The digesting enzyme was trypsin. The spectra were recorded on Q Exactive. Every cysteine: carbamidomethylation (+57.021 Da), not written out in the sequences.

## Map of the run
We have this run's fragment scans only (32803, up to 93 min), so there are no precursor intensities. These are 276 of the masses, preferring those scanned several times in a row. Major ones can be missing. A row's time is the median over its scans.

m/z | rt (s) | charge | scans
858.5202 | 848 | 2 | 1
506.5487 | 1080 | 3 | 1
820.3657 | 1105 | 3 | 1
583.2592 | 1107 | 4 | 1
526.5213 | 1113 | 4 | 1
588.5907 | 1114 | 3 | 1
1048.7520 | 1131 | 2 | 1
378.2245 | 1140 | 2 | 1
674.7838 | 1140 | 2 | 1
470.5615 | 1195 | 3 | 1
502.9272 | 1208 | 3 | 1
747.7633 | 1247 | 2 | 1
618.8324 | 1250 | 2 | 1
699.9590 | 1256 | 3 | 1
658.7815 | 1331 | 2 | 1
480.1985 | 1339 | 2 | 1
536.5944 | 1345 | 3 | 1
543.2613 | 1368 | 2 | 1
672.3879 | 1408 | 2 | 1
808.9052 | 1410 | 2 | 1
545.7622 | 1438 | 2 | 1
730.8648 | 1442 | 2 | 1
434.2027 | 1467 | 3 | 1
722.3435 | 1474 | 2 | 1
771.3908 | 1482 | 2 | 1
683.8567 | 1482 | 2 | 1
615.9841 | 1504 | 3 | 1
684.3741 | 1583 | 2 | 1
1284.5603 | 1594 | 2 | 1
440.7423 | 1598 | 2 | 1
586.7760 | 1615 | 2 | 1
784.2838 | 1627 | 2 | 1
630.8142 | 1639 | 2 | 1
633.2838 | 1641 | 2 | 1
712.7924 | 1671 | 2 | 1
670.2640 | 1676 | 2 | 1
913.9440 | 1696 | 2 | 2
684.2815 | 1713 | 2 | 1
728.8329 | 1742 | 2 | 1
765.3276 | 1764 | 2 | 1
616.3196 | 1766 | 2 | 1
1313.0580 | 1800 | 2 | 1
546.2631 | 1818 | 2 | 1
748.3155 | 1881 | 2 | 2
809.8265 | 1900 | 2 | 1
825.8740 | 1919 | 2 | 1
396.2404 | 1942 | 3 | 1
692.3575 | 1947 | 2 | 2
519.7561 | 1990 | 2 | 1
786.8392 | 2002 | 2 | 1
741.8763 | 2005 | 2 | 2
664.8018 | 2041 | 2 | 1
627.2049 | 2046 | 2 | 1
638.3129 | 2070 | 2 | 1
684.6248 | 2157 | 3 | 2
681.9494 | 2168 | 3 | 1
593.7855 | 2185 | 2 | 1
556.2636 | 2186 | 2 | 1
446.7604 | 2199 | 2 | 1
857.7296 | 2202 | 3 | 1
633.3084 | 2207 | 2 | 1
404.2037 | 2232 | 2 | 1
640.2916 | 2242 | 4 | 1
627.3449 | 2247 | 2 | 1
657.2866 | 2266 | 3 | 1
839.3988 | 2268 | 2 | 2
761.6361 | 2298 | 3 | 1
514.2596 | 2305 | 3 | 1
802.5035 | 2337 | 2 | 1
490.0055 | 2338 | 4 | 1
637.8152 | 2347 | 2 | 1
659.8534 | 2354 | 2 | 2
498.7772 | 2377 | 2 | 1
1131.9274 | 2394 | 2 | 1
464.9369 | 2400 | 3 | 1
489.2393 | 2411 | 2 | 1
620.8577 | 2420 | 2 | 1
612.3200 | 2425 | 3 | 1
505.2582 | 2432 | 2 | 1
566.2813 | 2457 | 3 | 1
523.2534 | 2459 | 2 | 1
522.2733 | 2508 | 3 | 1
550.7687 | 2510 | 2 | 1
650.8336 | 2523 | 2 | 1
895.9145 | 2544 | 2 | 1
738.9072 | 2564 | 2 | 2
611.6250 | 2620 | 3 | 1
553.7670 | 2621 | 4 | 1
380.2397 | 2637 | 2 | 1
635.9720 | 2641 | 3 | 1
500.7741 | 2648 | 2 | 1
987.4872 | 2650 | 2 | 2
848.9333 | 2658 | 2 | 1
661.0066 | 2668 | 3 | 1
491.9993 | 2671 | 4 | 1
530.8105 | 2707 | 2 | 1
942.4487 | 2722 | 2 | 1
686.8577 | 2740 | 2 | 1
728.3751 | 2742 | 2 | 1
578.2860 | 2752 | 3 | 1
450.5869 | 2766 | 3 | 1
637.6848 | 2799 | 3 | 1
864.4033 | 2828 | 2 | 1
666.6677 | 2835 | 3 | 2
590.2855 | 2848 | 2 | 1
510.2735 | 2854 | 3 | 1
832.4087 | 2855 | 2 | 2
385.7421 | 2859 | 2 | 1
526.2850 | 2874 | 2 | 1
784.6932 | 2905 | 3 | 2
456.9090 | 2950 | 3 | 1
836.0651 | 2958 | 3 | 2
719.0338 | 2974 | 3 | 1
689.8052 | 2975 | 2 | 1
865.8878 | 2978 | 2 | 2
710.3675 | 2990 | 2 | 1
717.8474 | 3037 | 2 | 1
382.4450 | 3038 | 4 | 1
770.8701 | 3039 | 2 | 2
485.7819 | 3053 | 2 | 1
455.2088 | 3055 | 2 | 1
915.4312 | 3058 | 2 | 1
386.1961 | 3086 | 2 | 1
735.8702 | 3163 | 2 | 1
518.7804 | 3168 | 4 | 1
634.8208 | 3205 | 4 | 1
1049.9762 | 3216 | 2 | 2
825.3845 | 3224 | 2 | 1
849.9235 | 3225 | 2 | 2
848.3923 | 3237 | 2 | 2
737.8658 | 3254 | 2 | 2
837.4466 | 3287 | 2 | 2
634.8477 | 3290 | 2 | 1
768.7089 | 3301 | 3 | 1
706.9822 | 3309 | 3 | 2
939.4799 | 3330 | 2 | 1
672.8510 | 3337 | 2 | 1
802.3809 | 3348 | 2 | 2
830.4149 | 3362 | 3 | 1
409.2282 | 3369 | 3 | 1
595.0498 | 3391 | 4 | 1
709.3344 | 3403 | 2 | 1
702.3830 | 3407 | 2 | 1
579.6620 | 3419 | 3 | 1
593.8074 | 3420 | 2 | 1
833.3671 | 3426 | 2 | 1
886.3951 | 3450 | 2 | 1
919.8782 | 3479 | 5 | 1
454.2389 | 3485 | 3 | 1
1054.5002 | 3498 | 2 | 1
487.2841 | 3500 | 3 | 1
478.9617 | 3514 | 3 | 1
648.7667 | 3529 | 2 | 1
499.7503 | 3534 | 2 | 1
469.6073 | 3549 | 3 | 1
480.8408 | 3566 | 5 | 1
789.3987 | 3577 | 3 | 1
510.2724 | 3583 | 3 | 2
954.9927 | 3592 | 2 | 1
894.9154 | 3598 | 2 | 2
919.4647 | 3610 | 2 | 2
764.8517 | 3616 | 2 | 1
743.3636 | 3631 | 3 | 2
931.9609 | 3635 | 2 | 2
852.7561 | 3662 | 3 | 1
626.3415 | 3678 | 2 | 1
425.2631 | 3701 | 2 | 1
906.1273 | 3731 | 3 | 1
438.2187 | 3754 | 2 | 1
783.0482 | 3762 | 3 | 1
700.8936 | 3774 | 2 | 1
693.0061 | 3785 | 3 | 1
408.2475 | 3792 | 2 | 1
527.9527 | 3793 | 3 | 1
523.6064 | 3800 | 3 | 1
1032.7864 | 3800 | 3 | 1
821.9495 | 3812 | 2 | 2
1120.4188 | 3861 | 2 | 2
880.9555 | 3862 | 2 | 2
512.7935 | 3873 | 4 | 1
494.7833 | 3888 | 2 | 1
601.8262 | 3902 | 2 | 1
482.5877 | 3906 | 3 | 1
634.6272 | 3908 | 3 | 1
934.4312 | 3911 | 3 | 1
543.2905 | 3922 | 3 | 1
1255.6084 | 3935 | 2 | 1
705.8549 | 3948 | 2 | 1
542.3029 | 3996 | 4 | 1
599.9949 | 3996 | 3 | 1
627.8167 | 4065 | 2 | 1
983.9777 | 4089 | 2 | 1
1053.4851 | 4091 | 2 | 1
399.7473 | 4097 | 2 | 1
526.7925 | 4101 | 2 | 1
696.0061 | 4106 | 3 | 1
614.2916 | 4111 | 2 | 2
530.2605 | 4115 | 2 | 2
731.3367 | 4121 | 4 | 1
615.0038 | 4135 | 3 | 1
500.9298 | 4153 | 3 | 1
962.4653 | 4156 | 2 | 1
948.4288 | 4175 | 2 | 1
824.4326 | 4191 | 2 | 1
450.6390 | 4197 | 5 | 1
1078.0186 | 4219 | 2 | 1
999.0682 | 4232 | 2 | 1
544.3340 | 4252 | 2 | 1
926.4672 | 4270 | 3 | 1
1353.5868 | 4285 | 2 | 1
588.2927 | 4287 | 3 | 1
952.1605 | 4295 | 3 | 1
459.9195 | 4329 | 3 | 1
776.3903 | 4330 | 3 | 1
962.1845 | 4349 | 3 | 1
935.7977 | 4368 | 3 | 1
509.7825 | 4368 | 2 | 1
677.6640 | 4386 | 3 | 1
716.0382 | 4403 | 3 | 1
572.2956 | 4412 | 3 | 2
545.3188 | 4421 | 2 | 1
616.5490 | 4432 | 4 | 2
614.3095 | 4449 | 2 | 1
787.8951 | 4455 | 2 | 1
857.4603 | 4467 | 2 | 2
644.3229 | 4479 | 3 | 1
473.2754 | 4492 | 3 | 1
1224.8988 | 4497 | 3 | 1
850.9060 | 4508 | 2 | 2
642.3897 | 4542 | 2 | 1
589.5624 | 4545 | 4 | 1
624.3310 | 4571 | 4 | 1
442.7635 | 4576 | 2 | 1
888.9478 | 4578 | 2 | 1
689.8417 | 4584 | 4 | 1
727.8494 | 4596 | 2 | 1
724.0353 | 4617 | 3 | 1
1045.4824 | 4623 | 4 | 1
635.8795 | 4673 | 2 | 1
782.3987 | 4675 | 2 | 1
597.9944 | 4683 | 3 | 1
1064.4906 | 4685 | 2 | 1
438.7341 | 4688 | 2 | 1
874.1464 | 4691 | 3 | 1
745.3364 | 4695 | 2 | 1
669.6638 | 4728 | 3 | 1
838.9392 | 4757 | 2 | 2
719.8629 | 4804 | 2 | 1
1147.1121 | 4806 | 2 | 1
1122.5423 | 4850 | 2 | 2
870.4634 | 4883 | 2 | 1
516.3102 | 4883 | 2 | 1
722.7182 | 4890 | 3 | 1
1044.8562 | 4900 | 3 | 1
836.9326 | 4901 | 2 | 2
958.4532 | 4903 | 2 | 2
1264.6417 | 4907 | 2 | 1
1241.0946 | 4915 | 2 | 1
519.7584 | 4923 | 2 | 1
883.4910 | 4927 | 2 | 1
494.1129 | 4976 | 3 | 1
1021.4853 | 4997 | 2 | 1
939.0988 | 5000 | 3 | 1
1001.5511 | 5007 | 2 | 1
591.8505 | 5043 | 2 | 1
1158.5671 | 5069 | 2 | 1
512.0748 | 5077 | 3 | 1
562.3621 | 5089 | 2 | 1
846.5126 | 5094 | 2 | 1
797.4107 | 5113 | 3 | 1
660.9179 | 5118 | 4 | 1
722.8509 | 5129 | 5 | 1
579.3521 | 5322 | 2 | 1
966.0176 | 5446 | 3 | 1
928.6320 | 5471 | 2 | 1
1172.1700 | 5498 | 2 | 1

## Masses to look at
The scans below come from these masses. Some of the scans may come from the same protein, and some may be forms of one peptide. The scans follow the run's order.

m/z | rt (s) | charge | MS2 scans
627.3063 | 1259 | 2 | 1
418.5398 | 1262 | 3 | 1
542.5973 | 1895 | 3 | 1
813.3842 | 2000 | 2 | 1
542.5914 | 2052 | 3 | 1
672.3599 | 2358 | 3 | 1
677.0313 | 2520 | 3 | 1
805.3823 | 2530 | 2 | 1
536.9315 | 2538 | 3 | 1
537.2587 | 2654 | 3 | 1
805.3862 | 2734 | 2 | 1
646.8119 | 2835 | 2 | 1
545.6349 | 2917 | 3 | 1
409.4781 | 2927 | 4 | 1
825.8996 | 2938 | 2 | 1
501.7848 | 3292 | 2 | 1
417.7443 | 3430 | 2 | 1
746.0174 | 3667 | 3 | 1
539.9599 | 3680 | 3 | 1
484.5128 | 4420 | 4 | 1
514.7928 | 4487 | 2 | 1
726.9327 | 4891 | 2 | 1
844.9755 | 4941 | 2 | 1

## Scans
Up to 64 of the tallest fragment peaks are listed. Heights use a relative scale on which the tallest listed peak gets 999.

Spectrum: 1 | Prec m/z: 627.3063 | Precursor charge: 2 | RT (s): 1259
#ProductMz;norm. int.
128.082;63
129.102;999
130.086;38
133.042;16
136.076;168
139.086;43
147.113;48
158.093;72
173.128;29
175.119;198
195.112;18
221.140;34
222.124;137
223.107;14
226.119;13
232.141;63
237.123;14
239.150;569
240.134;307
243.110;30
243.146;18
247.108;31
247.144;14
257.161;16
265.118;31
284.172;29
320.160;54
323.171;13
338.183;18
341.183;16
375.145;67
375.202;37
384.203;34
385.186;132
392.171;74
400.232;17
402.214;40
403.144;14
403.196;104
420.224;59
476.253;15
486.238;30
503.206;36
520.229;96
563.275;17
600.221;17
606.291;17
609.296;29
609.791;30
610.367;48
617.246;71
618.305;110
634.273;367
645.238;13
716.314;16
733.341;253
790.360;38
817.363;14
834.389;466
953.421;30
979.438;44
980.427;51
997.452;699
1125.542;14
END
Peak identities:
Imm-C(cam)	133.042
Imm-Y	136.076
y1-NH3	158.093
y1	175.119
y2	232.141
internal YT-CO	237.123
b2-H2O	239.150
b2-NH3	240.134
internal NQ	243.110
internal YT-H2O	247.108
b2	257.161
internal YT	265.118
y3-NH3	375.145
y3	392.171
b3-H2O	402.214
b3-NH3	403.196
b3	420.224
y4-NH3	503.206
y4	520.229
y9 2+	563.275
y5-NH3	617.246
precursor-H2O 2+	618.305
y5	634.273
y6-NH3	716.314
y6	733.341
y7-NH3	817.363
y7	834.389
y8-H2O	979.438
y8-NH3	980.427
y8	997.452
y9	1125.542
Rank 1: QKYTVNQCGR
Assignment confidence: 99%
Alternative assignments: none

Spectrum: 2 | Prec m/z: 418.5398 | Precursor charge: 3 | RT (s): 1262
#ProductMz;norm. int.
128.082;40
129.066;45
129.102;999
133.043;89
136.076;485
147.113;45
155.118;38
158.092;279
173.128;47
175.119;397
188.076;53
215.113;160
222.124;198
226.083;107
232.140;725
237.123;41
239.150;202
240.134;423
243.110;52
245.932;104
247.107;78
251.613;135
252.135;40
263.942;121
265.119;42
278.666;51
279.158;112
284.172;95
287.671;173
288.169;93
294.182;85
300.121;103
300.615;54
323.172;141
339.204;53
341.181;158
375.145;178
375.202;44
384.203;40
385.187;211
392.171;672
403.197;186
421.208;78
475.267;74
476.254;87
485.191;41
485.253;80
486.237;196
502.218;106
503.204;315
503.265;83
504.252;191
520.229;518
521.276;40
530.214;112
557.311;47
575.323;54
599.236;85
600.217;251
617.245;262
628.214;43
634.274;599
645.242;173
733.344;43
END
The same neutral mass as scan 1, in a different charge state and at about the same time. Shared peaks include scan 1's y1, y2, y3, y4, y5 and y6.
Peak identities:
Imm-C(cam)	133.043
Imm-Y	136.076
y1-NH3	158.092
y1	175.119
y3-NH3 2+	188.076
y2-NH3	215.113
y2	232.140
internal YT-CO	237.123
b2-H2O	239.150
b2-NH3	240.134
internal NQ	243.110
internal YT-H2O	247.107
b4-H2O 2+	252.135
internal YT	265.119
y3-NH3	375.145
y3	392.171
b3-NH3	403.197
y4-H2O	502.218
y4-NH3	503.204
b4-H2O	503.265
y4	520.229
b4	521.276
y5-NH3	617.245
y5	634.274
y6	733.344
Rank 1: QKYTVNQCGR
Assignment confidence: 99%
Alternative assignments: none

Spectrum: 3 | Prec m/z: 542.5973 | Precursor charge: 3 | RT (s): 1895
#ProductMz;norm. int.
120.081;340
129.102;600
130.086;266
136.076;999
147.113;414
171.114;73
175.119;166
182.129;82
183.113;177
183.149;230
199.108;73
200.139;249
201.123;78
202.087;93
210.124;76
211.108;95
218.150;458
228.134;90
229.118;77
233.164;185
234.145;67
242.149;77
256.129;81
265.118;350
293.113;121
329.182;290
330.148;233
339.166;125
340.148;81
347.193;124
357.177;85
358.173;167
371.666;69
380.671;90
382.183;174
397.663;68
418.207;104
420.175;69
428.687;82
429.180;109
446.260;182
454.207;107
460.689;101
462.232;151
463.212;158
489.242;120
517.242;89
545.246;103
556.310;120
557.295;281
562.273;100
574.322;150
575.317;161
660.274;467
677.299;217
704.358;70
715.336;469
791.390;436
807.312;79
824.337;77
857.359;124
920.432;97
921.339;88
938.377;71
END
Peak identities:
y1-H2O	129.102
y1-NH3	130.086
Imm-Y	136.076
y1	147.113
y2-H2O	200.139
y2-NH3	201.123
internal VE-H2O	211.108
y2	218.150
internal NI	228.134
internal VE	229.118
internal IQ	242.149
y3-H2O	329.182
b5-H2O 2+	330.148
internal QVE-H2O	339.166
y3	347.193
internal QVE	357.177
b3-NH3	382.183
y4	446.260
b7-H2O 2+	460.689
b4-NH3	545.246
y5-H2O	556.310
y5-NH3	557.295
b4	562.273
y5	574.322
b5-NH3	660.274
b5	677.299
b6-NH3	807.312
b6	824.337
b7	938.377
Rank 1: QNRYDM(+15.99)NIQVEAK picked at isotope +1
Assignment confidence: 99%
Alternative assignments: none

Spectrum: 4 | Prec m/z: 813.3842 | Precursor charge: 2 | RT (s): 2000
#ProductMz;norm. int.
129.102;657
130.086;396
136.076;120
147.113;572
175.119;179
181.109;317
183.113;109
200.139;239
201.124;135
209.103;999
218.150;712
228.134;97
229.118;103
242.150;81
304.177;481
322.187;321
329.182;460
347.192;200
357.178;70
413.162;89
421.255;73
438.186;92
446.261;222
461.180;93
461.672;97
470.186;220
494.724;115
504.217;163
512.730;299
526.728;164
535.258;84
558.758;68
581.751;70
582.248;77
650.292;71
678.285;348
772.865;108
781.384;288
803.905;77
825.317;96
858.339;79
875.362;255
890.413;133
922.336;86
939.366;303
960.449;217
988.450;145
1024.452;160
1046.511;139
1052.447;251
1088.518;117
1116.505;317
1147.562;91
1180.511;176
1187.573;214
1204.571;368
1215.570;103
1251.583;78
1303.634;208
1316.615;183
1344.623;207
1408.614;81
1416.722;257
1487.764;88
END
Peak identities:
y1-H2O	129.102
y1-NH3	130.086
Imm-Y	136.076
y1	147.113
y2-H2O	200.139
y2-NH3	201.124
y2	218.150
y3-H2O	329.182
y3	347.192
internal QVE	357.178
b6 2+	413.162
y4	446.261
b7-H2O 2+	461.180
b7-NH3 2+	461.672
b7 2+	470.186
b8 2+	526.728
b9-H2O 2+	581.751
b9-NH3 2+	582.248
a5	650.292
b5	678.285
precursor-CH4SO 2+	781.384
b6	825.317
b7-CH4SO	875.362
b7-NH3	922.336
b7	939.366
b8-CH4SO	988.450
a8	1024.452
b8	1052.447
b9-CH4SO	1116.505
b9	1180.511
b10-CH4SO	1215.570
b11-CH4SO	1344.623
b11	1408.614
Rank 1: QN(+0.98)RYDM(+15.99)NIQVEAK
Assignment confidence: 85%
Alternative assignments: Q(+0.98)NRYDM(+15.99)NIQVEAK (10%)
Localization is not certain.

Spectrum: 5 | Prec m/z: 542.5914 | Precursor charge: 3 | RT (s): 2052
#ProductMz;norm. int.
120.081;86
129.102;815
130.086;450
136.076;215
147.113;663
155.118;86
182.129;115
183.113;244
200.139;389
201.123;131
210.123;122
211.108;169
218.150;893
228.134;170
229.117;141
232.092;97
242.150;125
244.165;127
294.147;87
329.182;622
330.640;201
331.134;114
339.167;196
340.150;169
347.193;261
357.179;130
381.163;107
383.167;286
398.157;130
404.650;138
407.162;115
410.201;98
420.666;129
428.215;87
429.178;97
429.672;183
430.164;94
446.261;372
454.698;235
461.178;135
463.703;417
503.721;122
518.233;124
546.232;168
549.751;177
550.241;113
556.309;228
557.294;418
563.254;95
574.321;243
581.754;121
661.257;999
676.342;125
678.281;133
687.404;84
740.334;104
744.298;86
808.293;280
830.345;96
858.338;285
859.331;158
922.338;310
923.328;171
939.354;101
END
Same neutral mass as scan 4, at another charge. The peaks in common include scan 4's b5, b7, y1, y2, y3 and y4.
Peak identities:
y1-H2O	129.102
y1-NH3	130.086
Imm-Y	136.076
y1	147.113
y2-H2O	200.139
y2-NH3	201.123
internal VE-H2O	211.108
y2	218.150
internal NI	228.134
internal VE	229.117
internal IQ	242.150
y3-H2O	329.182
b5-H2O 2+	330.640
b5-NH3 2+	331.134
internal QVE-H2O	339.167
y3	347.193
internal QVE	357.179
b3-NH3	383.167
b6-NH3 2+	404.650
internal QVEA	428.215
y4	446.261
b7-H2O 2+	461.178
b4-NH3	546.232
y5-H2O	556.309
y5-NH3	557.294
b4	563.254
y5	574.321
b9-H2O 2+	581.754
b5-NH3	661.257
b5	678.281
y6	687.404
b12 2+	740.334
b6-NH3	808.293
b7-NH3	922.338
b7	939.354
Rank 1: QN(+0.98)RYDM(+15.99)NIQVEAK
Assignment confidence: 98%
Alternative assignments: none

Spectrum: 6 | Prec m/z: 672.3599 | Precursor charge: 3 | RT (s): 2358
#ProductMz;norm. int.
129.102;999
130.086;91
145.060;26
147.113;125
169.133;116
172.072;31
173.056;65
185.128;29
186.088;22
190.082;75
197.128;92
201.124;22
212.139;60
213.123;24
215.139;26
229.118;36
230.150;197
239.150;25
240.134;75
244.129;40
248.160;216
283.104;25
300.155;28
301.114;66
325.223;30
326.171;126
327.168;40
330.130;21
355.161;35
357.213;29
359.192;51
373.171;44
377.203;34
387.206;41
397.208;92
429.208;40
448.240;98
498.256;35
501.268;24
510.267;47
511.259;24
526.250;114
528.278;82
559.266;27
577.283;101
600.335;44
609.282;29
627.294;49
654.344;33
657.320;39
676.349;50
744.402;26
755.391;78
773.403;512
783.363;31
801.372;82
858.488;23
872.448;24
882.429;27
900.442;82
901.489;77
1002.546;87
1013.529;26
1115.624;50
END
Peak identities:
y1-H2O	129.102
y1-NH3	130.086
a2	145.060
y1	147.113
internal PV-CO	169.133
b2	173.056
internal GQ	186.088
internal PV	197.128
internal VE-CO	201.124
internal LT	215.139
internal VE	229.118
y2-H2O	230.150
internal SGV	244.129
y2	248.160
b3-H2O	283.104
internal VEA	300.155
b3	301.114
internal KPV	325.223
internal PVE	326.171
internal EAE	330.130
internal KVE	357.213
y3-H2O	359.192
internal VESG	373.171
y3	377.203
y7 2+	387.206
internal PVEA	397.208
b4	429.208
y4	448.240
b10-H2O 2+	498.256
b5-H2O	510.267
internal PVEAE	526.250
b5	528.278
y5	577.283
internal PVEAET	627.294
b6	657.320
y6	676.349
y14 2+	744.402
y7-H2O	755.391
y7	773.403
b8-H2O	783.363
b8	801.372
a9	872.448
b9-H2O	882.429
b9	900.442
y9	1002.546
b10	1013.529
y10	1115.624
Rank 1: DGQKVESGVLTKPVEAETK
Assignment confidence: 99%
Alternative assignments: none

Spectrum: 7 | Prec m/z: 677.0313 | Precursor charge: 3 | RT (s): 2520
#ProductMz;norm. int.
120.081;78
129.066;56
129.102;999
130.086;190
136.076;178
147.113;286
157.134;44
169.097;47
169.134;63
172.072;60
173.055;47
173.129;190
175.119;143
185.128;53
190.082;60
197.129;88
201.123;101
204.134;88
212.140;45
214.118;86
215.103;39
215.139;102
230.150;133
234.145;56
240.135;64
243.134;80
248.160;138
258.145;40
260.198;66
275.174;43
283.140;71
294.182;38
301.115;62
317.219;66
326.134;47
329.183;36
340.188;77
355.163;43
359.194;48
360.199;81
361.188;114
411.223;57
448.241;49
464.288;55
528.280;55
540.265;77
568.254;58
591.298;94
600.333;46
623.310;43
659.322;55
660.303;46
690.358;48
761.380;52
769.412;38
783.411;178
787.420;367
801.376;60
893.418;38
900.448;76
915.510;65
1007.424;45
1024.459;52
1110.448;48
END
Relative to scan 6, the neutral mass is about 14.01 Da heavier. Recurring here: scan 6's b2, b3, b5, b8, b9, y1, y2 and y4. Shifted by that mass: that scan's y5 to 591.298, y7 to 787.420.
Peak identities:
y1-H2O	129.102
y1-NH3	130.086
y1	147.113
b2	173.055
y2-H2O	230.150
y2	248.160
b3	301.115
internal PVE(+14.02)	340.188
y3-H2O	359.194
internal PVE(+14.02)A	411.223
y4	448.241
b5	528.280
internal PVE(+14.02)AE	540.265
y5	591.298
y7-H2O	769.412
y7	787.420
b8	801.376
b9	900.448
y8	915.510
Rank 1: DGQKVESGVLTKPVE(+14.02)AETK
Assignment confidence: 90%
Alternative assignments: none

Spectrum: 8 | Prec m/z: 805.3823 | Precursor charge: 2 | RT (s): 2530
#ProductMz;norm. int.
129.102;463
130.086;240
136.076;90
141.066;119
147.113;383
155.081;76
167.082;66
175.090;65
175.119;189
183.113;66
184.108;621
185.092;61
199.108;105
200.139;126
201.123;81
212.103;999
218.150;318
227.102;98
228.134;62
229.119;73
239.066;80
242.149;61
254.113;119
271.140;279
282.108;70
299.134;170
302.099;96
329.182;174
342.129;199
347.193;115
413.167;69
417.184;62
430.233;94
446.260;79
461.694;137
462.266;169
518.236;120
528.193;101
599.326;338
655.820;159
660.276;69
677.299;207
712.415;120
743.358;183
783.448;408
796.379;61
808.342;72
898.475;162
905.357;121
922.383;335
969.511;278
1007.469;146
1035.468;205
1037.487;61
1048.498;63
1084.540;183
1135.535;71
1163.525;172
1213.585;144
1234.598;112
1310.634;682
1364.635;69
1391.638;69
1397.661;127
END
Peak identities:
y1-H2O	129.102
y1-NH3	130.086
Imm-Y	136.076
y1	147.113
y2-H2O	200.139
y2-NH3	201.123
y2	218.150
y3-H2O	329.182
y3	347.193
y4	446.260
b7 2+	461.694
b8 2+	518.236
b5-NH3	660.276
b5	677.299
precursor-NH3 2+	796.379
b6	808.342
b7-NH3	905.357
b7	922.383
a8	1007.469
b8	1035.468
a9	1135.535
b9	1163.525
b11	1391.638
Rank 1: QNRYDMNIQVEAK picked at isotope +1
Assignment confidence: 85%
Alternative assignments: none

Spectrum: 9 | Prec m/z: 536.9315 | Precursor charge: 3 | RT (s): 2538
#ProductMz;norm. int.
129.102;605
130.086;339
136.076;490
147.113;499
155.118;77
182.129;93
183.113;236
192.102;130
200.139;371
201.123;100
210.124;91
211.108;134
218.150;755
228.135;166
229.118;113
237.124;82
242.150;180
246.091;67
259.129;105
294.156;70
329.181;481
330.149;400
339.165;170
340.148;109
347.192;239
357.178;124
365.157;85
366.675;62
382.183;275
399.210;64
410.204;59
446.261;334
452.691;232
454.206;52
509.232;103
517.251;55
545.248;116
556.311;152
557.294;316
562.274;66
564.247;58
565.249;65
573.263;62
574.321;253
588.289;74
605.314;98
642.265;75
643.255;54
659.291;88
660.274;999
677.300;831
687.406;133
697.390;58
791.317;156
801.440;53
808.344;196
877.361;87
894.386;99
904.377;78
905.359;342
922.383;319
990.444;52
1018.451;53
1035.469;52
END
Compared with scan 5, this peptide measures about 16.98 Da lighter. Shared peaks include scan 5's y1, y2, y3, y4, y5 and y6. Shifted by that mass: that scan's b7 to 922.383.
Peak identities:
y1-H2O	129.102
y1-NH3	130.086
Imm-Y	136.076
y1	147.113
y2-H2O	200.139
y2-NH3	201.123
internal VE-H2O	211.108
y2	218.150
internal NI	228.135
internal VE	229.118
internal IQ	242.150
internal MN	246.091
y3-H2O	329.181
b5-H2O 2+	330.149
internal QVE-H2O	339.165
y3	347.192
internal QVE	357.178
b3-NH3	382.183
b3	399.210
y4	446.261
b7-H2O 2+	452.691
b8-H2O 2+	509.232
b4-NH3	545.248
y5-H2O	556.311
y5-NH3	557.294
b4	562.274
b9-H2O 2+	573.263
y5	574.321
b5-H2O	659.291
b5-NH3	660.274
b5	677.300
y6	687.406
b6-NH3	791.317
y7	801.440
b6	808.344
a7	894.386
b7-H2O	904.377
b7-NH3	905.359
b7	922.383
b8-NH3	1018.451
b8	1035.469
Rank 1: QNRYDMNIQVEAK
Assignment confidence: 99%
Alternative assignments: none

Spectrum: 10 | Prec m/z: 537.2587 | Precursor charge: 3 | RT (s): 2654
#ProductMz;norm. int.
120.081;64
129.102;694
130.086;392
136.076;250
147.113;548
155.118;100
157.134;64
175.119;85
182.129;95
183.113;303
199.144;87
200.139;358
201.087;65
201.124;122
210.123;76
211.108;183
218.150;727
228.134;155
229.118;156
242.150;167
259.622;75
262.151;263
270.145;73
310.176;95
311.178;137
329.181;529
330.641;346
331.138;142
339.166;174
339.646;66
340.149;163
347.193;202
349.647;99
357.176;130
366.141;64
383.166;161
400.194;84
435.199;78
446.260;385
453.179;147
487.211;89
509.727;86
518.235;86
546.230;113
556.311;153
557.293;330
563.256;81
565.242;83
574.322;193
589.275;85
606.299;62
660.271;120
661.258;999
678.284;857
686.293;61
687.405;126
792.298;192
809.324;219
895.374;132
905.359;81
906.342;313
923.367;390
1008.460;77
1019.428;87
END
Relative to scan 9, this peptide measures about 0.98 Da heavier. The peaks in common include scan 9's y1, y2, y3, y4, y5 and y6. Shifted by that mass: scan 9's b3 to 400.194, b4 to 563.256, b5 to 678.284, b6 to 809.324, b7 to 923.367.
Peak identities:
y1-H2O	129.102
y1-NH3	130.086
Imm-Y	136.076
y1	147.113
y2-H2O	200.139
internal EA	201.087
y2-NH3	201.124
internal VE-H2O	211.108
y2	218.150
internal NI	228.134
internal VE	229.118
internal IQ	242.150
y3-H2O	329.181
b5-H2O 2+	330.641
internal QVE-H2O	339.166
b5 2+	339.646
y3	347.193
internal QVE	357.176
b3-NH3	383.166
b3	400.194
internal N(+0.98)RY	435.199
y4	446.260
b7-H2O 2+	453.179
b8-H2O 2+	509.727
b4-NH3	546.230
y5-H2O	556.311
y5-NH3	557.293
b4	563.256
y5	574.322
b5-H2O	660.271
b5-NH3	661.258
b5	678.284
y6	687.405
b6-NH3	792.298
b6	809.324
a7	895.374
b7-H2O	905.359
b7-NH3	906.342
b7	923.367
b8-NH3	1019.428
Rank 1: QN(+0.98)RYDMNIQVEAK
Assignment confidence: 99%
Alternative assignments: none

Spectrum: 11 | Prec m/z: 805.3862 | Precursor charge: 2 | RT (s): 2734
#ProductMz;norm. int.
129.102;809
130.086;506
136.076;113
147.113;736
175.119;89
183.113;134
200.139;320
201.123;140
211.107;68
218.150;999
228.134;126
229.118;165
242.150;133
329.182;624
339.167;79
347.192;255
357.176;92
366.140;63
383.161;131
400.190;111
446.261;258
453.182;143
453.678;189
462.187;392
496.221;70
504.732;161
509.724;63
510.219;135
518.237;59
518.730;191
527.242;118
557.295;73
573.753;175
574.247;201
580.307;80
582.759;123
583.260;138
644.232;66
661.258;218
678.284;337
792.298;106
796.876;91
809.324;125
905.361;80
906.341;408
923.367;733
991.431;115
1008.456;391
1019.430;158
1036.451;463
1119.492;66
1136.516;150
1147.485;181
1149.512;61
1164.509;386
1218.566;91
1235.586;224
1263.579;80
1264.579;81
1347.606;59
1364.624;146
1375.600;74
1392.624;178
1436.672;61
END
Same neutral mass as scan 10, at another charge. The peaks in common include that scan's b3, b5, b6, b7, y1, y2, y3 and y4.
Peak identities:
y1-H2O	129.102
y1-NH3	130.086
Imm-Y	136.076
y1	147.113
y2-H2O	200.139
y2-NH3	201.123
internal VE-H2O	211.107
y2	218.150
internal NI	228.134
internal VE	229.118
internal IQ	242.150
y3-H2O	329.182
internal QVE-H2O	339.167
y3	347.192
internal QVE	357.176
b3	400.190
y4	446.261
b7-H2O 2+	453.182
b7-NH3 2+	453.678
b7 2+	462.187
b8-H2O 2+	509.724
b8-NH3 2+	510.219
b8 2+	518.730
y5-NH3	557.295
b9-H2O 2+	573.753
b9-NH3 2+	574.247
b9 2+	582.759
b9 2+ isotope	583.260
b5-NH3	661.258
b5	678.284
b6-NH3	792.298
precursor-NH3 2+	796.876
b6	809.324
b7-H2O	905.361
b7-NH3	906.341
b7	923.367
a8	1008.456
b8-NH3	1019.430
b8	1036.451
a9	1136.516
b9-NH3	1147.485
b9	1164.509
a10	1235.586
b10	1263.579
b10 isotope	1264.579
a11	1364.624
b11-NH3	1375.600
b11	1392.624
Rank 1: QN(+0.98)RYDMNIQVEAK
Assignment confidence: 98%
Alternative assignments: none

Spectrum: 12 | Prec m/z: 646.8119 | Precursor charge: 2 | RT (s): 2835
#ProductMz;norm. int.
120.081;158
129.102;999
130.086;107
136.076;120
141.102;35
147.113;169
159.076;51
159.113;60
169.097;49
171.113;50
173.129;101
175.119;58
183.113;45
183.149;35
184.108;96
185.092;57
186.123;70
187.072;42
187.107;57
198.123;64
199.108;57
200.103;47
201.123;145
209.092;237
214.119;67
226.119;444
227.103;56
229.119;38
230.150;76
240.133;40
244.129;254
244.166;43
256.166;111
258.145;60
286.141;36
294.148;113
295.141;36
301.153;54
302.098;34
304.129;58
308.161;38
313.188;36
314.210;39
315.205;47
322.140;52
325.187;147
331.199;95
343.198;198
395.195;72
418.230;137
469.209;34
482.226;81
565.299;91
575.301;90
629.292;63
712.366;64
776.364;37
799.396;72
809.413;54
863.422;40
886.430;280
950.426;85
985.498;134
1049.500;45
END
Peak identities:
Imm-F	120.081
y1-H2O	129.102
y1-NH3	130.086
y1	147.113
b2-H2O	226.119
b2-NH3	227.103
y2-CH4SO	230.150
b2	244.129
y2	294.148
internal SSF-H2O	304.129
a3	315.205
internal SSF	322.140
b3-H2O	325.187
y3-CH4SO	331.199
b3	343.198
y3	395.195
y4-CH4SO	418.230
internal SSFF	469.209
y4	482.226
y5-CH4SO	565.299
y5	629.292
y6-CH4SO	712.366
y6	776.364
y7-CH4SO	799.396
y8-CH4SO	886.430
y8	950.426
y9-CH4SO	985.498
y9	1049.500
Rank 1: DKVSSFFSTM(+15.99)K
Assignment confidence: 99%
Alternative assignments: none

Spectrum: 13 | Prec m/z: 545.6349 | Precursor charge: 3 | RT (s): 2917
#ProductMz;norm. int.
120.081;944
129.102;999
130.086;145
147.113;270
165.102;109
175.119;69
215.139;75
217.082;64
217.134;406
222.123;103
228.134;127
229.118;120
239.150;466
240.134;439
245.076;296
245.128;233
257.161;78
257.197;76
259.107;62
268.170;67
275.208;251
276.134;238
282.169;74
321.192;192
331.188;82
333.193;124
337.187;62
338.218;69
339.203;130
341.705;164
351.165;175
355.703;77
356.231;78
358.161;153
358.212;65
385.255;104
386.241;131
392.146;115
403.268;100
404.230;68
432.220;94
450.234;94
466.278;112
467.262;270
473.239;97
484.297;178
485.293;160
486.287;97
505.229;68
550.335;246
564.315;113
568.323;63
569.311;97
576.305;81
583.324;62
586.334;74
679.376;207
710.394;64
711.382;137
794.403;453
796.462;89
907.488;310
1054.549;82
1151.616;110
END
Peak identities:
b2-H2O 2+	120.081
y1-H2O	129.102
y1-NH3	130.086
y1	147.113
internal DE-CO	217.082
internal PF-CO	217.134
internal VQ	228.134
internal LD	229.118
b2-H2O	239.150
b2-NH3	240.134
internal DE	245.076
internal PF	245.128
b2	257.161
y2-H2O	257.197
y2	275.208
internal FQ	276.134
b5-H2O 2+	282.169
y5-H2O 2+	331.188
b3-H2O	338.218
b3-NH3	339.203
b6-H2O 2+	355.703
b3	356.231
internal LDE	358.161
internal PFL	358.212
y3-H2O	385.255
y3-NH3	386.241
internal DEF	392.146
y3	403.268
internal FQK	404.230
b4-H2O	466.278
b4-NH3	467.262
internal PFLD	473.239
internal FLDE	505.229
y4	550.335
b5-NH3	564.315
y9 2+	576.305
y5	679.376
b6-H2O	710.394
b6-NH3	711.382
y6	794.403
y7	907.488
y8	1054.549
y9	1151.616
Rank 1: QKVQPFLDEFQKK
Assignment confidence: 99%
Alternative assignments: none

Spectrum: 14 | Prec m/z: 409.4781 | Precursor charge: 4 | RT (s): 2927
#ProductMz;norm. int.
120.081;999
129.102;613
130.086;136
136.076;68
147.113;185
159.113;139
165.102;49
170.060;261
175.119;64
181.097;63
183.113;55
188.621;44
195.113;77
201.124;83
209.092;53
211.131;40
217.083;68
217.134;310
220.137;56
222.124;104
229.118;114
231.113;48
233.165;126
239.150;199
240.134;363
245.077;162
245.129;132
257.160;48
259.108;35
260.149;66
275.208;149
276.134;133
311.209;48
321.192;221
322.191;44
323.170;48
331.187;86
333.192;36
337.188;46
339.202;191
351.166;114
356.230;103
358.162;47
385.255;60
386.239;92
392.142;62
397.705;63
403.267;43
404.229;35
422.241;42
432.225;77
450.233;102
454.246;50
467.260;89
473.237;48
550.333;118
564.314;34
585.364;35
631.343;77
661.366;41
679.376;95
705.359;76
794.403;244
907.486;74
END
The same neutral mass as scan 13, at another charge and at about the same time. Recurring here: that scan's b3, y1, y2, y3, y4, y5, y6 and y7.
Peak identities:
b2-H2O 2+	120.081
y1-H2O	129.102
y1-NH3	130.086
y1	147.113
internal LD-CO	201.124
internal DE-CO	217.083
internal PF-CO	217.134
internal LD	229.118
b2-H2O	239.150
b2-NH3	240.134
internal DE	245.077
internal PF	245.129
b2	257.160
y2	275.208
internal FQ	276.134
y5-H2O 2+	331.187
b3-NH3	339.202
b3	356.230
internal LDE	358.162
y3-H2O	385.255
y3-NH3	386.239
internal DEF	392.142
y6 2+	397.705
y3	403.267
internal FQK	404.229
y7 2+	454.246
b4-NH3	467.260
internal PFLD	473.237
y4	550.333
b5-NH3	564.314
y5-H2O	661.366
y5	679.376
y6	794.403
y7	907.486
Rank 1: QKVQPFLDEFQKK
Assignment confidence: 99%
Alternative assignments: none

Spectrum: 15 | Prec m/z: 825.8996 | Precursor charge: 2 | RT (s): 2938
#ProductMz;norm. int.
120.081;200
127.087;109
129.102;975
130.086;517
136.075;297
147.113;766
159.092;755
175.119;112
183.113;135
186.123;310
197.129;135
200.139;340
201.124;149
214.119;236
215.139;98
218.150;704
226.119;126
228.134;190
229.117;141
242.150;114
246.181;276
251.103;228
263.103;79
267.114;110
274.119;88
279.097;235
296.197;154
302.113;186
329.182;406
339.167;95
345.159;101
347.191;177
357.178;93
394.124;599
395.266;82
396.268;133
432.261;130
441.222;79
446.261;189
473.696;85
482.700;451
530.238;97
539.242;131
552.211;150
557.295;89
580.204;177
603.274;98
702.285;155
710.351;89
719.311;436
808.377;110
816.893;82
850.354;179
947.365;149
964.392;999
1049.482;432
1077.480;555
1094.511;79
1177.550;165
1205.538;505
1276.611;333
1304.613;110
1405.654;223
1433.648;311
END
Relative to scan 9, this peptide measures about 42.01 Da heavier. Shared peaks include scan 9's y1, y2, y3 and y4. Shifted by that mass: scan 9's b3 to 441.222, b5 to 719.311, b6 to 850.354, b7 to 964.392, b8 to 1077.480.
Peak identities:
y1-H2O	129.102
y1-NH3	130.086
Imm-Y	136.075
y1	147.113
y2-H2O	200.139
y2-NH3	201.124
y2	218.150
internal NI	228.134
internal VE	229.117
internal IQ	242.150
internal YD-CO	251.103
internal YD	279.097
y3-H2O	329.182
internal QVE-H2O	339.167
y3	347.191
internal QVE	357.178
b3	441.222
y4	446.261
b7-H2O 2+	473.696
b7 2+	482.700
b8-H2O 2+	530.238
b8 2+	539.242
y5-NH3	557.295
b9 2+	603.274
b5-NH3	702.285
b5	719.311
precursor-H2O 2+	816.893
b6	850.354
b7-NH3	947.365
b7	964.392
a8	1049.482
b8	1077.480
a9	1177.550
b9	1205.538
a10	1276.611
b10	1304.613
a11	1405.654
b11	1433.648
Rank 1: (+42.01)-QNRYDMNIQVEAK
Assignment confidence: 85%
Alternative assignments: none

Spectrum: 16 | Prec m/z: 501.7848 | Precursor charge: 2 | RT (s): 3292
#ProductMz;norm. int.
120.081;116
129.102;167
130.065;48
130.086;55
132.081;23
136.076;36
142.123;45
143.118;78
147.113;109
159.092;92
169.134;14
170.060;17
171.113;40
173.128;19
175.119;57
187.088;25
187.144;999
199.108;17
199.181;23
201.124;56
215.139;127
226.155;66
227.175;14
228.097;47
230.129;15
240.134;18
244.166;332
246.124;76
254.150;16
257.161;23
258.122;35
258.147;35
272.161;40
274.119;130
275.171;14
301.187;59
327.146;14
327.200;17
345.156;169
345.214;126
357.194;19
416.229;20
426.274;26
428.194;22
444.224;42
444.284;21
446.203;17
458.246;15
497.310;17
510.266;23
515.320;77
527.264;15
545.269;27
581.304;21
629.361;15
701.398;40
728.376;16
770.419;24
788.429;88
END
Peak identities:
y1-H2O	129.102
y1-NH3	130.086
internal AV-CO	143.118
y1	147.113
Imm-W	159.092
internal AV	171.113
internal LS-CO	173.128
a2	187.144
internal TP	199.108
internal LS	201.124
b2	215.139
y2-H2O	226.155
internal WA-CO	230.129
y2	244.166
internal SW-CO	246.124
internal AVT-H2O	254.150
internal WA	258.122
internal AVT	272.161
internal SW	274.119
internal SWA-H2O	327.146
y3-H2O	327.200
internal SWA	345.156
y3	345.214
internal WAV	357.194
y4-H2O	426.274
internal SWAV	444.224
y4	444.284
y5-H2O	497.310
y5	515.320
y6	701.398
y7-H2O	770.419
y7	788.429
Rank 1: TLSWAVTPK
Assignment confidence: 99%
Alternative assignments: none

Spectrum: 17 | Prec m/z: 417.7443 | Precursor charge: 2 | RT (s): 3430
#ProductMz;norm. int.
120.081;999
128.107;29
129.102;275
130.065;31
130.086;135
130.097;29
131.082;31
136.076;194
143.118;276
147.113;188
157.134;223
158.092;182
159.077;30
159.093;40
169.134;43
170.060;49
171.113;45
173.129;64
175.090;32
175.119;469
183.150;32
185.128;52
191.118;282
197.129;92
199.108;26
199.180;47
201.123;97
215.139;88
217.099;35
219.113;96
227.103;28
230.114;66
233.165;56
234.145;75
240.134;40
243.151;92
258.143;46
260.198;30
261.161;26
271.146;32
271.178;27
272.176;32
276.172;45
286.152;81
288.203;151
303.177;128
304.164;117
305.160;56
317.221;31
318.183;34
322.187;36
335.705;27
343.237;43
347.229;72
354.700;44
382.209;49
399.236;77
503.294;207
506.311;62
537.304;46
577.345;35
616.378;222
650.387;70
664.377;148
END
Peak identities:
Imm-F	120.081
y1-NH3	158.092
internal SL-CO	173.129
y1	175.119
a2	191.118
internal SL	201.123
b2	219.113
internal FL-CO	233.165
internal FL	261.161
y2-NH3	271.178
y2	288.203
y4	503.294
y5	616.378
Rank 1: AFLQSLR
Assignment confidence: 45%
Alternative assignments: none

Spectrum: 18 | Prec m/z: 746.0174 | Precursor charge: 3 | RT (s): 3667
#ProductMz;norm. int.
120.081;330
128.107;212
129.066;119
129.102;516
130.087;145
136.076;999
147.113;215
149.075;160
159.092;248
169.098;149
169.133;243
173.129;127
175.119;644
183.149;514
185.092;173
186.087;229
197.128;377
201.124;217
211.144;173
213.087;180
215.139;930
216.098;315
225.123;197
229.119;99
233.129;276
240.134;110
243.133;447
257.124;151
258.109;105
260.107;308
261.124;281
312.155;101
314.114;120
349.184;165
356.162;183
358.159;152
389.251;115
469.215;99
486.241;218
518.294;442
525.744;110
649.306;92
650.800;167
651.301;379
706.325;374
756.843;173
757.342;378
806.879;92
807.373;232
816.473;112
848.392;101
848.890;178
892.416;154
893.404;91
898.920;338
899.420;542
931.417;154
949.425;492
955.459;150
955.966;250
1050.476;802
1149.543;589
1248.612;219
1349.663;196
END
Peak identities:
internal AG	129.066
Imm-Y	136.076
Imm-W	159.092
internal TV-CO	173.129
y1	175.119
internal GQ	186.087
internal TV	201.124
a2	215.139
b2-H2O	225.123
b2	243.133
internal QAG	257.124
internal QE	258.109
internal MQ	260.107
y3	349.184
b3-H2O	356.162
y4-NH3	469.215
y4	486.241
y9 2+	525.744
y5	649.306
y6	706.325
y7	892.416
y8-H2O	931.417
y8	949.425
y9	1050.476
y10	1149.543
y11	1248.612
y12	1349.663
Rank 1: ELMQAGQETVVTGWGYHSSR
Assignment confidence: 99%
Alternative assignments: none

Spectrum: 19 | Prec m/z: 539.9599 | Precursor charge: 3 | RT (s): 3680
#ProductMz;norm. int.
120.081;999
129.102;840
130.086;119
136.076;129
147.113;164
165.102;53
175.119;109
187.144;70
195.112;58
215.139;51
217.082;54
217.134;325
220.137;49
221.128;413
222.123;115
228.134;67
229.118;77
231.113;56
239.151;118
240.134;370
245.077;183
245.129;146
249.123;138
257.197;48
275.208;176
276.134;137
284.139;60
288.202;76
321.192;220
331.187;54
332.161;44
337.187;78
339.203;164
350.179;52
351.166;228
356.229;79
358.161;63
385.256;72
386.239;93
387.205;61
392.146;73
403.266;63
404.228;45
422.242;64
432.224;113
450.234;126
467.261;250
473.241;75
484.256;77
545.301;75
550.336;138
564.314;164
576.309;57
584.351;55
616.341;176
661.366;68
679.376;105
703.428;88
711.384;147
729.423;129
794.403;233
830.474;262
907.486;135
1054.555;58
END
Relative to scan 13, the neutral mass is about 17.03 Da lighter. The peaks in common include that scan's y2, y3, y4, y5, y6, y7, y8 and y9 2+. Moved by the same mass: scan 13's b2 to 240.134, b3 to 339.203.
Peak identities:
Imm-F	120.081
y1-H2O	129.102
y1-NH3	130.086
y1	147.113
internal DE-CO	217.082
internal PF-CO	217.134
b2-H2O	222.123
internal VQ	228.134
internal LD	229.118
b2	240.134
internal DE	245.077
internal PF	245.129
y2-H2O	257.197
y2	275.208
internal FQ	276.134
b3-H2O	321.192
y5-H2O 2+	331.187
b3	339.203
internal KVQ	356.229
internal LDE	358.161
y3-H2O	385.256
y3-NH3	386.239
internal DEF	392.146
y3	403.266
b7-NH3 2+	404.228
b4-NH3	450.234
b4	467.261
internal PFLD	473.241
y4	550.336
b5	564.314
y9 2+	576.309
y5-H2O	661.366
y5	679.376
b6	711.384
y6	794.403
y7	907.486
y8	1054.555
Rank 1: (-17.03)-QKVQPFLDEFQKK
Assignment confidence: 99%
Alternative assignments: none

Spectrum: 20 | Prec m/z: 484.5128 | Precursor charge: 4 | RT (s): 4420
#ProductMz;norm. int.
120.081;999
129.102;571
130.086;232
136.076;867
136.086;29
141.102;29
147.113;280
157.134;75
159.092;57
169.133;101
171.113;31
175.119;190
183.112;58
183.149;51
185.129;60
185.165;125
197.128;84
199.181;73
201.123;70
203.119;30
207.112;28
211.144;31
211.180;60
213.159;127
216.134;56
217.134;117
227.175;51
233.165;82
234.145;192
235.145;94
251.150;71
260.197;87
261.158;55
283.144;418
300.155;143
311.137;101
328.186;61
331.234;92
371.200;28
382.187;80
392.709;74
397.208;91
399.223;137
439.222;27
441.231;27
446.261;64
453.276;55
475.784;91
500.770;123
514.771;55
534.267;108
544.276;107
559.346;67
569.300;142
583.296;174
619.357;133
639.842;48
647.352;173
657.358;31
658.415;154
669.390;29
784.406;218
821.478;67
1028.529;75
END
Peak identities:
Imm-F	120.081
y1-H2O	129.102
y1-NH3	130.086
Imm-Y	136.076
y1	147.113
internal LL-CO	199.181
y2-H2O	216.134
internal LL	227.175
internal LF-CO	233.165
y2	234.145
internal IH	251.150
internal LF	261.158
internal FY-CO	283.144
internal FY	311.137
b3	371.200
internal HPF	382.187
b6 2+	392.709
y3	397.208
b7 2+	441.231
b8 2+	514.771
b4	534.267
y4	544.276
b9 2+	583.296
a5	619.357
b10 2+	639.842
b5	647.352
y5	657.358
b6	784.406
b8	1028.529
Rank 1: DRVYIHPFHLLFYSK
Assignment confidence: 99%
Alternative assignments: none

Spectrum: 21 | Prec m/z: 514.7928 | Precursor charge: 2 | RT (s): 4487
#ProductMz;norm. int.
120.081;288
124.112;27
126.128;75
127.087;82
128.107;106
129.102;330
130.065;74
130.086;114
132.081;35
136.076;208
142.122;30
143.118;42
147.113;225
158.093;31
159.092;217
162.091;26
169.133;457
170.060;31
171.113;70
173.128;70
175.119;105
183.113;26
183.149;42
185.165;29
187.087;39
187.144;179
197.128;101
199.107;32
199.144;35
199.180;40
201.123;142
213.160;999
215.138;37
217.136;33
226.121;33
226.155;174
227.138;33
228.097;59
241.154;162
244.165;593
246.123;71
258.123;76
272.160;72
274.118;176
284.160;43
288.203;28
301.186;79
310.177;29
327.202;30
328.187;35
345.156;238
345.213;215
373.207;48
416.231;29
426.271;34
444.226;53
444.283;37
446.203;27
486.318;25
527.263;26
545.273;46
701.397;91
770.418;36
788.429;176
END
Compared with scan 16, the neutral mass is about 26.02 Da heavier. Shared peaks include scan 16's y1, y2, y3, y4, y6 and y7. Moved by the same mass: that scan's b2 to 241.154.
Peak identities:
y1-H2O	129.102
y1-NH3	130.086
internal AV-CO	143.118
y1	147.113
Imm-W	159.092
internal AV	171.113
internal LS-CO	173.128
internal LS-H2O	183.113
internal TP	199.107
internal LS	201.123
a2	213.160
y2-H2O	226.155
y2-NH3	227.138
b2	241.154
y2	244.165
internal SW-CO	246.123
internal WA	258.123
internal AVT	272.160
internal SW	274.118
b3-H2O	310.177
y3-H2O	327.202
b3	328.187
internal SWA	345.156
y3	345.213
y4-H2O	426.271
internal SWAV	444.226
y4	444.283
y6	701.397
y7-H2O	770.418
y7	788.429
Rank 1: (+26.02)-TLSWAVTPK
Assignment confidence: 85%
Alternative assignments: none

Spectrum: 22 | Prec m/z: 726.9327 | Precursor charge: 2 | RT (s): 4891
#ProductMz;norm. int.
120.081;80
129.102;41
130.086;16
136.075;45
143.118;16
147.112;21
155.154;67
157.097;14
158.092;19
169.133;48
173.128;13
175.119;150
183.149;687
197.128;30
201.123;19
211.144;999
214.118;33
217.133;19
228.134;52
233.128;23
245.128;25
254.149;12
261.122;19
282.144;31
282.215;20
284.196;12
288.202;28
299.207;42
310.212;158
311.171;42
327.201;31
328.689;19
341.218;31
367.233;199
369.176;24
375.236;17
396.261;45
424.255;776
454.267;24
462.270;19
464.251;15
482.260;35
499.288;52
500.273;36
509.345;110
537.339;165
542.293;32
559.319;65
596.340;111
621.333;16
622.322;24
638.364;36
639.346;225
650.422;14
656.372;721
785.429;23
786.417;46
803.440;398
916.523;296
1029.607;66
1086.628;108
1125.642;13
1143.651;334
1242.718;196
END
Peak identities:
Imm-F	120.081
internal VG-CO	129.102
internal VG	157.097
y1-NH3	158.092
internal SL-CO	173.128
y1	175.119
a2	183.149
internal SL	201.123
b2	211.144
internal VGG	214.118
internal FP-CO	217.133
internal AVG	228.134
internal FP	245.128
internal PPS	282.144
a3	282.215
internal GLL	284.196
y2	288.202
b3	310.212
internal VGGL	327.201
internal GGLL	341.218
b4	367.233
internal PPSS	369.176
y3	375.236
a5	396.261
b5	424.255
y4	462.270
internal PPSSL	482.260
a6	509.345
b6	537.339
y5-NH3	542.293
y5	559.319
y6-H2O	638.364
y6-NH3	639.346
b7	650.422
y6	656.372
y7-H2O	785.429
y7-NH3	786.417
y7	803.440
y8	916.523
y9	1029.607
y10	1086.628
y11-H2O	1125.642
y11	1143.651
y12	1242.718
Rank 1: (+26.02)-LAVGGLLFPPSSLR
Assignment confidence: 90%
Alternative assignments: none

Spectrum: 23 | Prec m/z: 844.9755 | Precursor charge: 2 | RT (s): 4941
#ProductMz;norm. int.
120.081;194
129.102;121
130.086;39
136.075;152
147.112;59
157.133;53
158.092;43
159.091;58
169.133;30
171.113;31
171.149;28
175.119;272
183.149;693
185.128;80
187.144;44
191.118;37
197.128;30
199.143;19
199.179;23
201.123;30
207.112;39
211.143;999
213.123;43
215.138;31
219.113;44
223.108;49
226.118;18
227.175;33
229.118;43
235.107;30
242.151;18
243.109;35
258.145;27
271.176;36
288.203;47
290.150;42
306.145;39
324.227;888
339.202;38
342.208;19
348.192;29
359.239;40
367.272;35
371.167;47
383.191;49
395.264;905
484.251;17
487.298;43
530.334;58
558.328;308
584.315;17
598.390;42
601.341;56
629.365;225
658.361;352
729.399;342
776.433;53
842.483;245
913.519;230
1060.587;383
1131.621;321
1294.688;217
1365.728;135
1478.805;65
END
Peak identities:
Imm-F	120.081
Imm-Y	136.075
internal LA-CO	157.133
y1-NH3	158.092
y1	175.119
a2	183.149
internal LA	185.128
internal AF-CO	191.118
internal LL-CO	199.179
internal AY-CO	207.112
b2	211.143
internal AF	219.113
internal LL	227.175
internal AY	235.107
internal LAG	242.151
internal NQ	243.109
y2-NH3	271.176
y2	288.203
internal AFA	290.150
internal AYA	306.145
b3	324.227
internal LAY	348.192
y3	359.239
a4	367.272
internal AGNQ	371.167
b4	395.264
y4	487.298
a5	530.334
b5	558.328
y5-NH3	584.315
y5	601.341
b6	629.365
y6	658.361
y7	729.399
b7	776.433
y8	842.483
y9	913.519
y10	1060.587
y11	1131.621
y12	1294.688
y13	1365.728
y14	1478.805
Rank 1: (+26.02)-ALLAYAFALAGNQALR
Assignment confidence: 90%
Alternative assignments: none

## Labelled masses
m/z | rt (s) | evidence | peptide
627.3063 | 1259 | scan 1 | QKYTVNQCGR
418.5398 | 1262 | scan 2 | QKYTVNQCGR
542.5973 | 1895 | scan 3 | QNRYDM(+15.99)NIQVEAK picked at isotope +1
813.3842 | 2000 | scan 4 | QN(+0.98)RYDM(+15.99)NIQVEAK (site uncertain)
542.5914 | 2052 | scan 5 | QN(+0.98)RYDM(+15.99)NIQVEAK
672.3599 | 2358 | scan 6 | DGQKVESGVLTKPVEAETK
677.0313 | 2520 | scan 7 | DGQKVESGVLTKPVE(+14.02)AETK
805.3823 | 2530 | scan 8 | QNRYDMNIQVEAK picked at isotope +1
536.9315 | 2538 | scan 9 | QNRYDMNIQVEAK
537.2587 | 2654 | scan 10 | QN(+0.98)RYDMNIQVEAK
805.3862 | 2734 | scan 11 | QN(+0.98)RYDMNIQVEAK
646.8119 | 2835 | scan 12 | DKVSSFFSTM(+15.99)K
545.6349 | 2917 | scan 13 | QKVQPFLDEFQKK
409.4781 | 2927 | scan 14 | QKVQPFLDEFQKK
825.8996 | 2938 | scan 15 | (+42.01)-QNRYDMNIQVEAK
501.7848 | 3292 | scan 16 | TLSWAVTPK
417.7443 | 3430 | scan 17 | AFLQSLR (only a guess)
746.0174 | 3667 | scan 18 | ELMQAGQETVVTGWGYHSSR
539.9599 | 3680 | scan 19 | (-17.03)-QKVQPFLDEFQKK
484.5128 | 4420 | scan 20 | DRVYIHPFHLLFYSK
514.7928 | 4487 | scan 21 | (+26.02)-TLSWAVTPK
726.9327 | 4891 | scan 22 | (+26.02)-LAVGGLLFPPSSLR
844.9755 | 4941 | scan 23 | (+26.02)-ALLAYAFALAGNQALR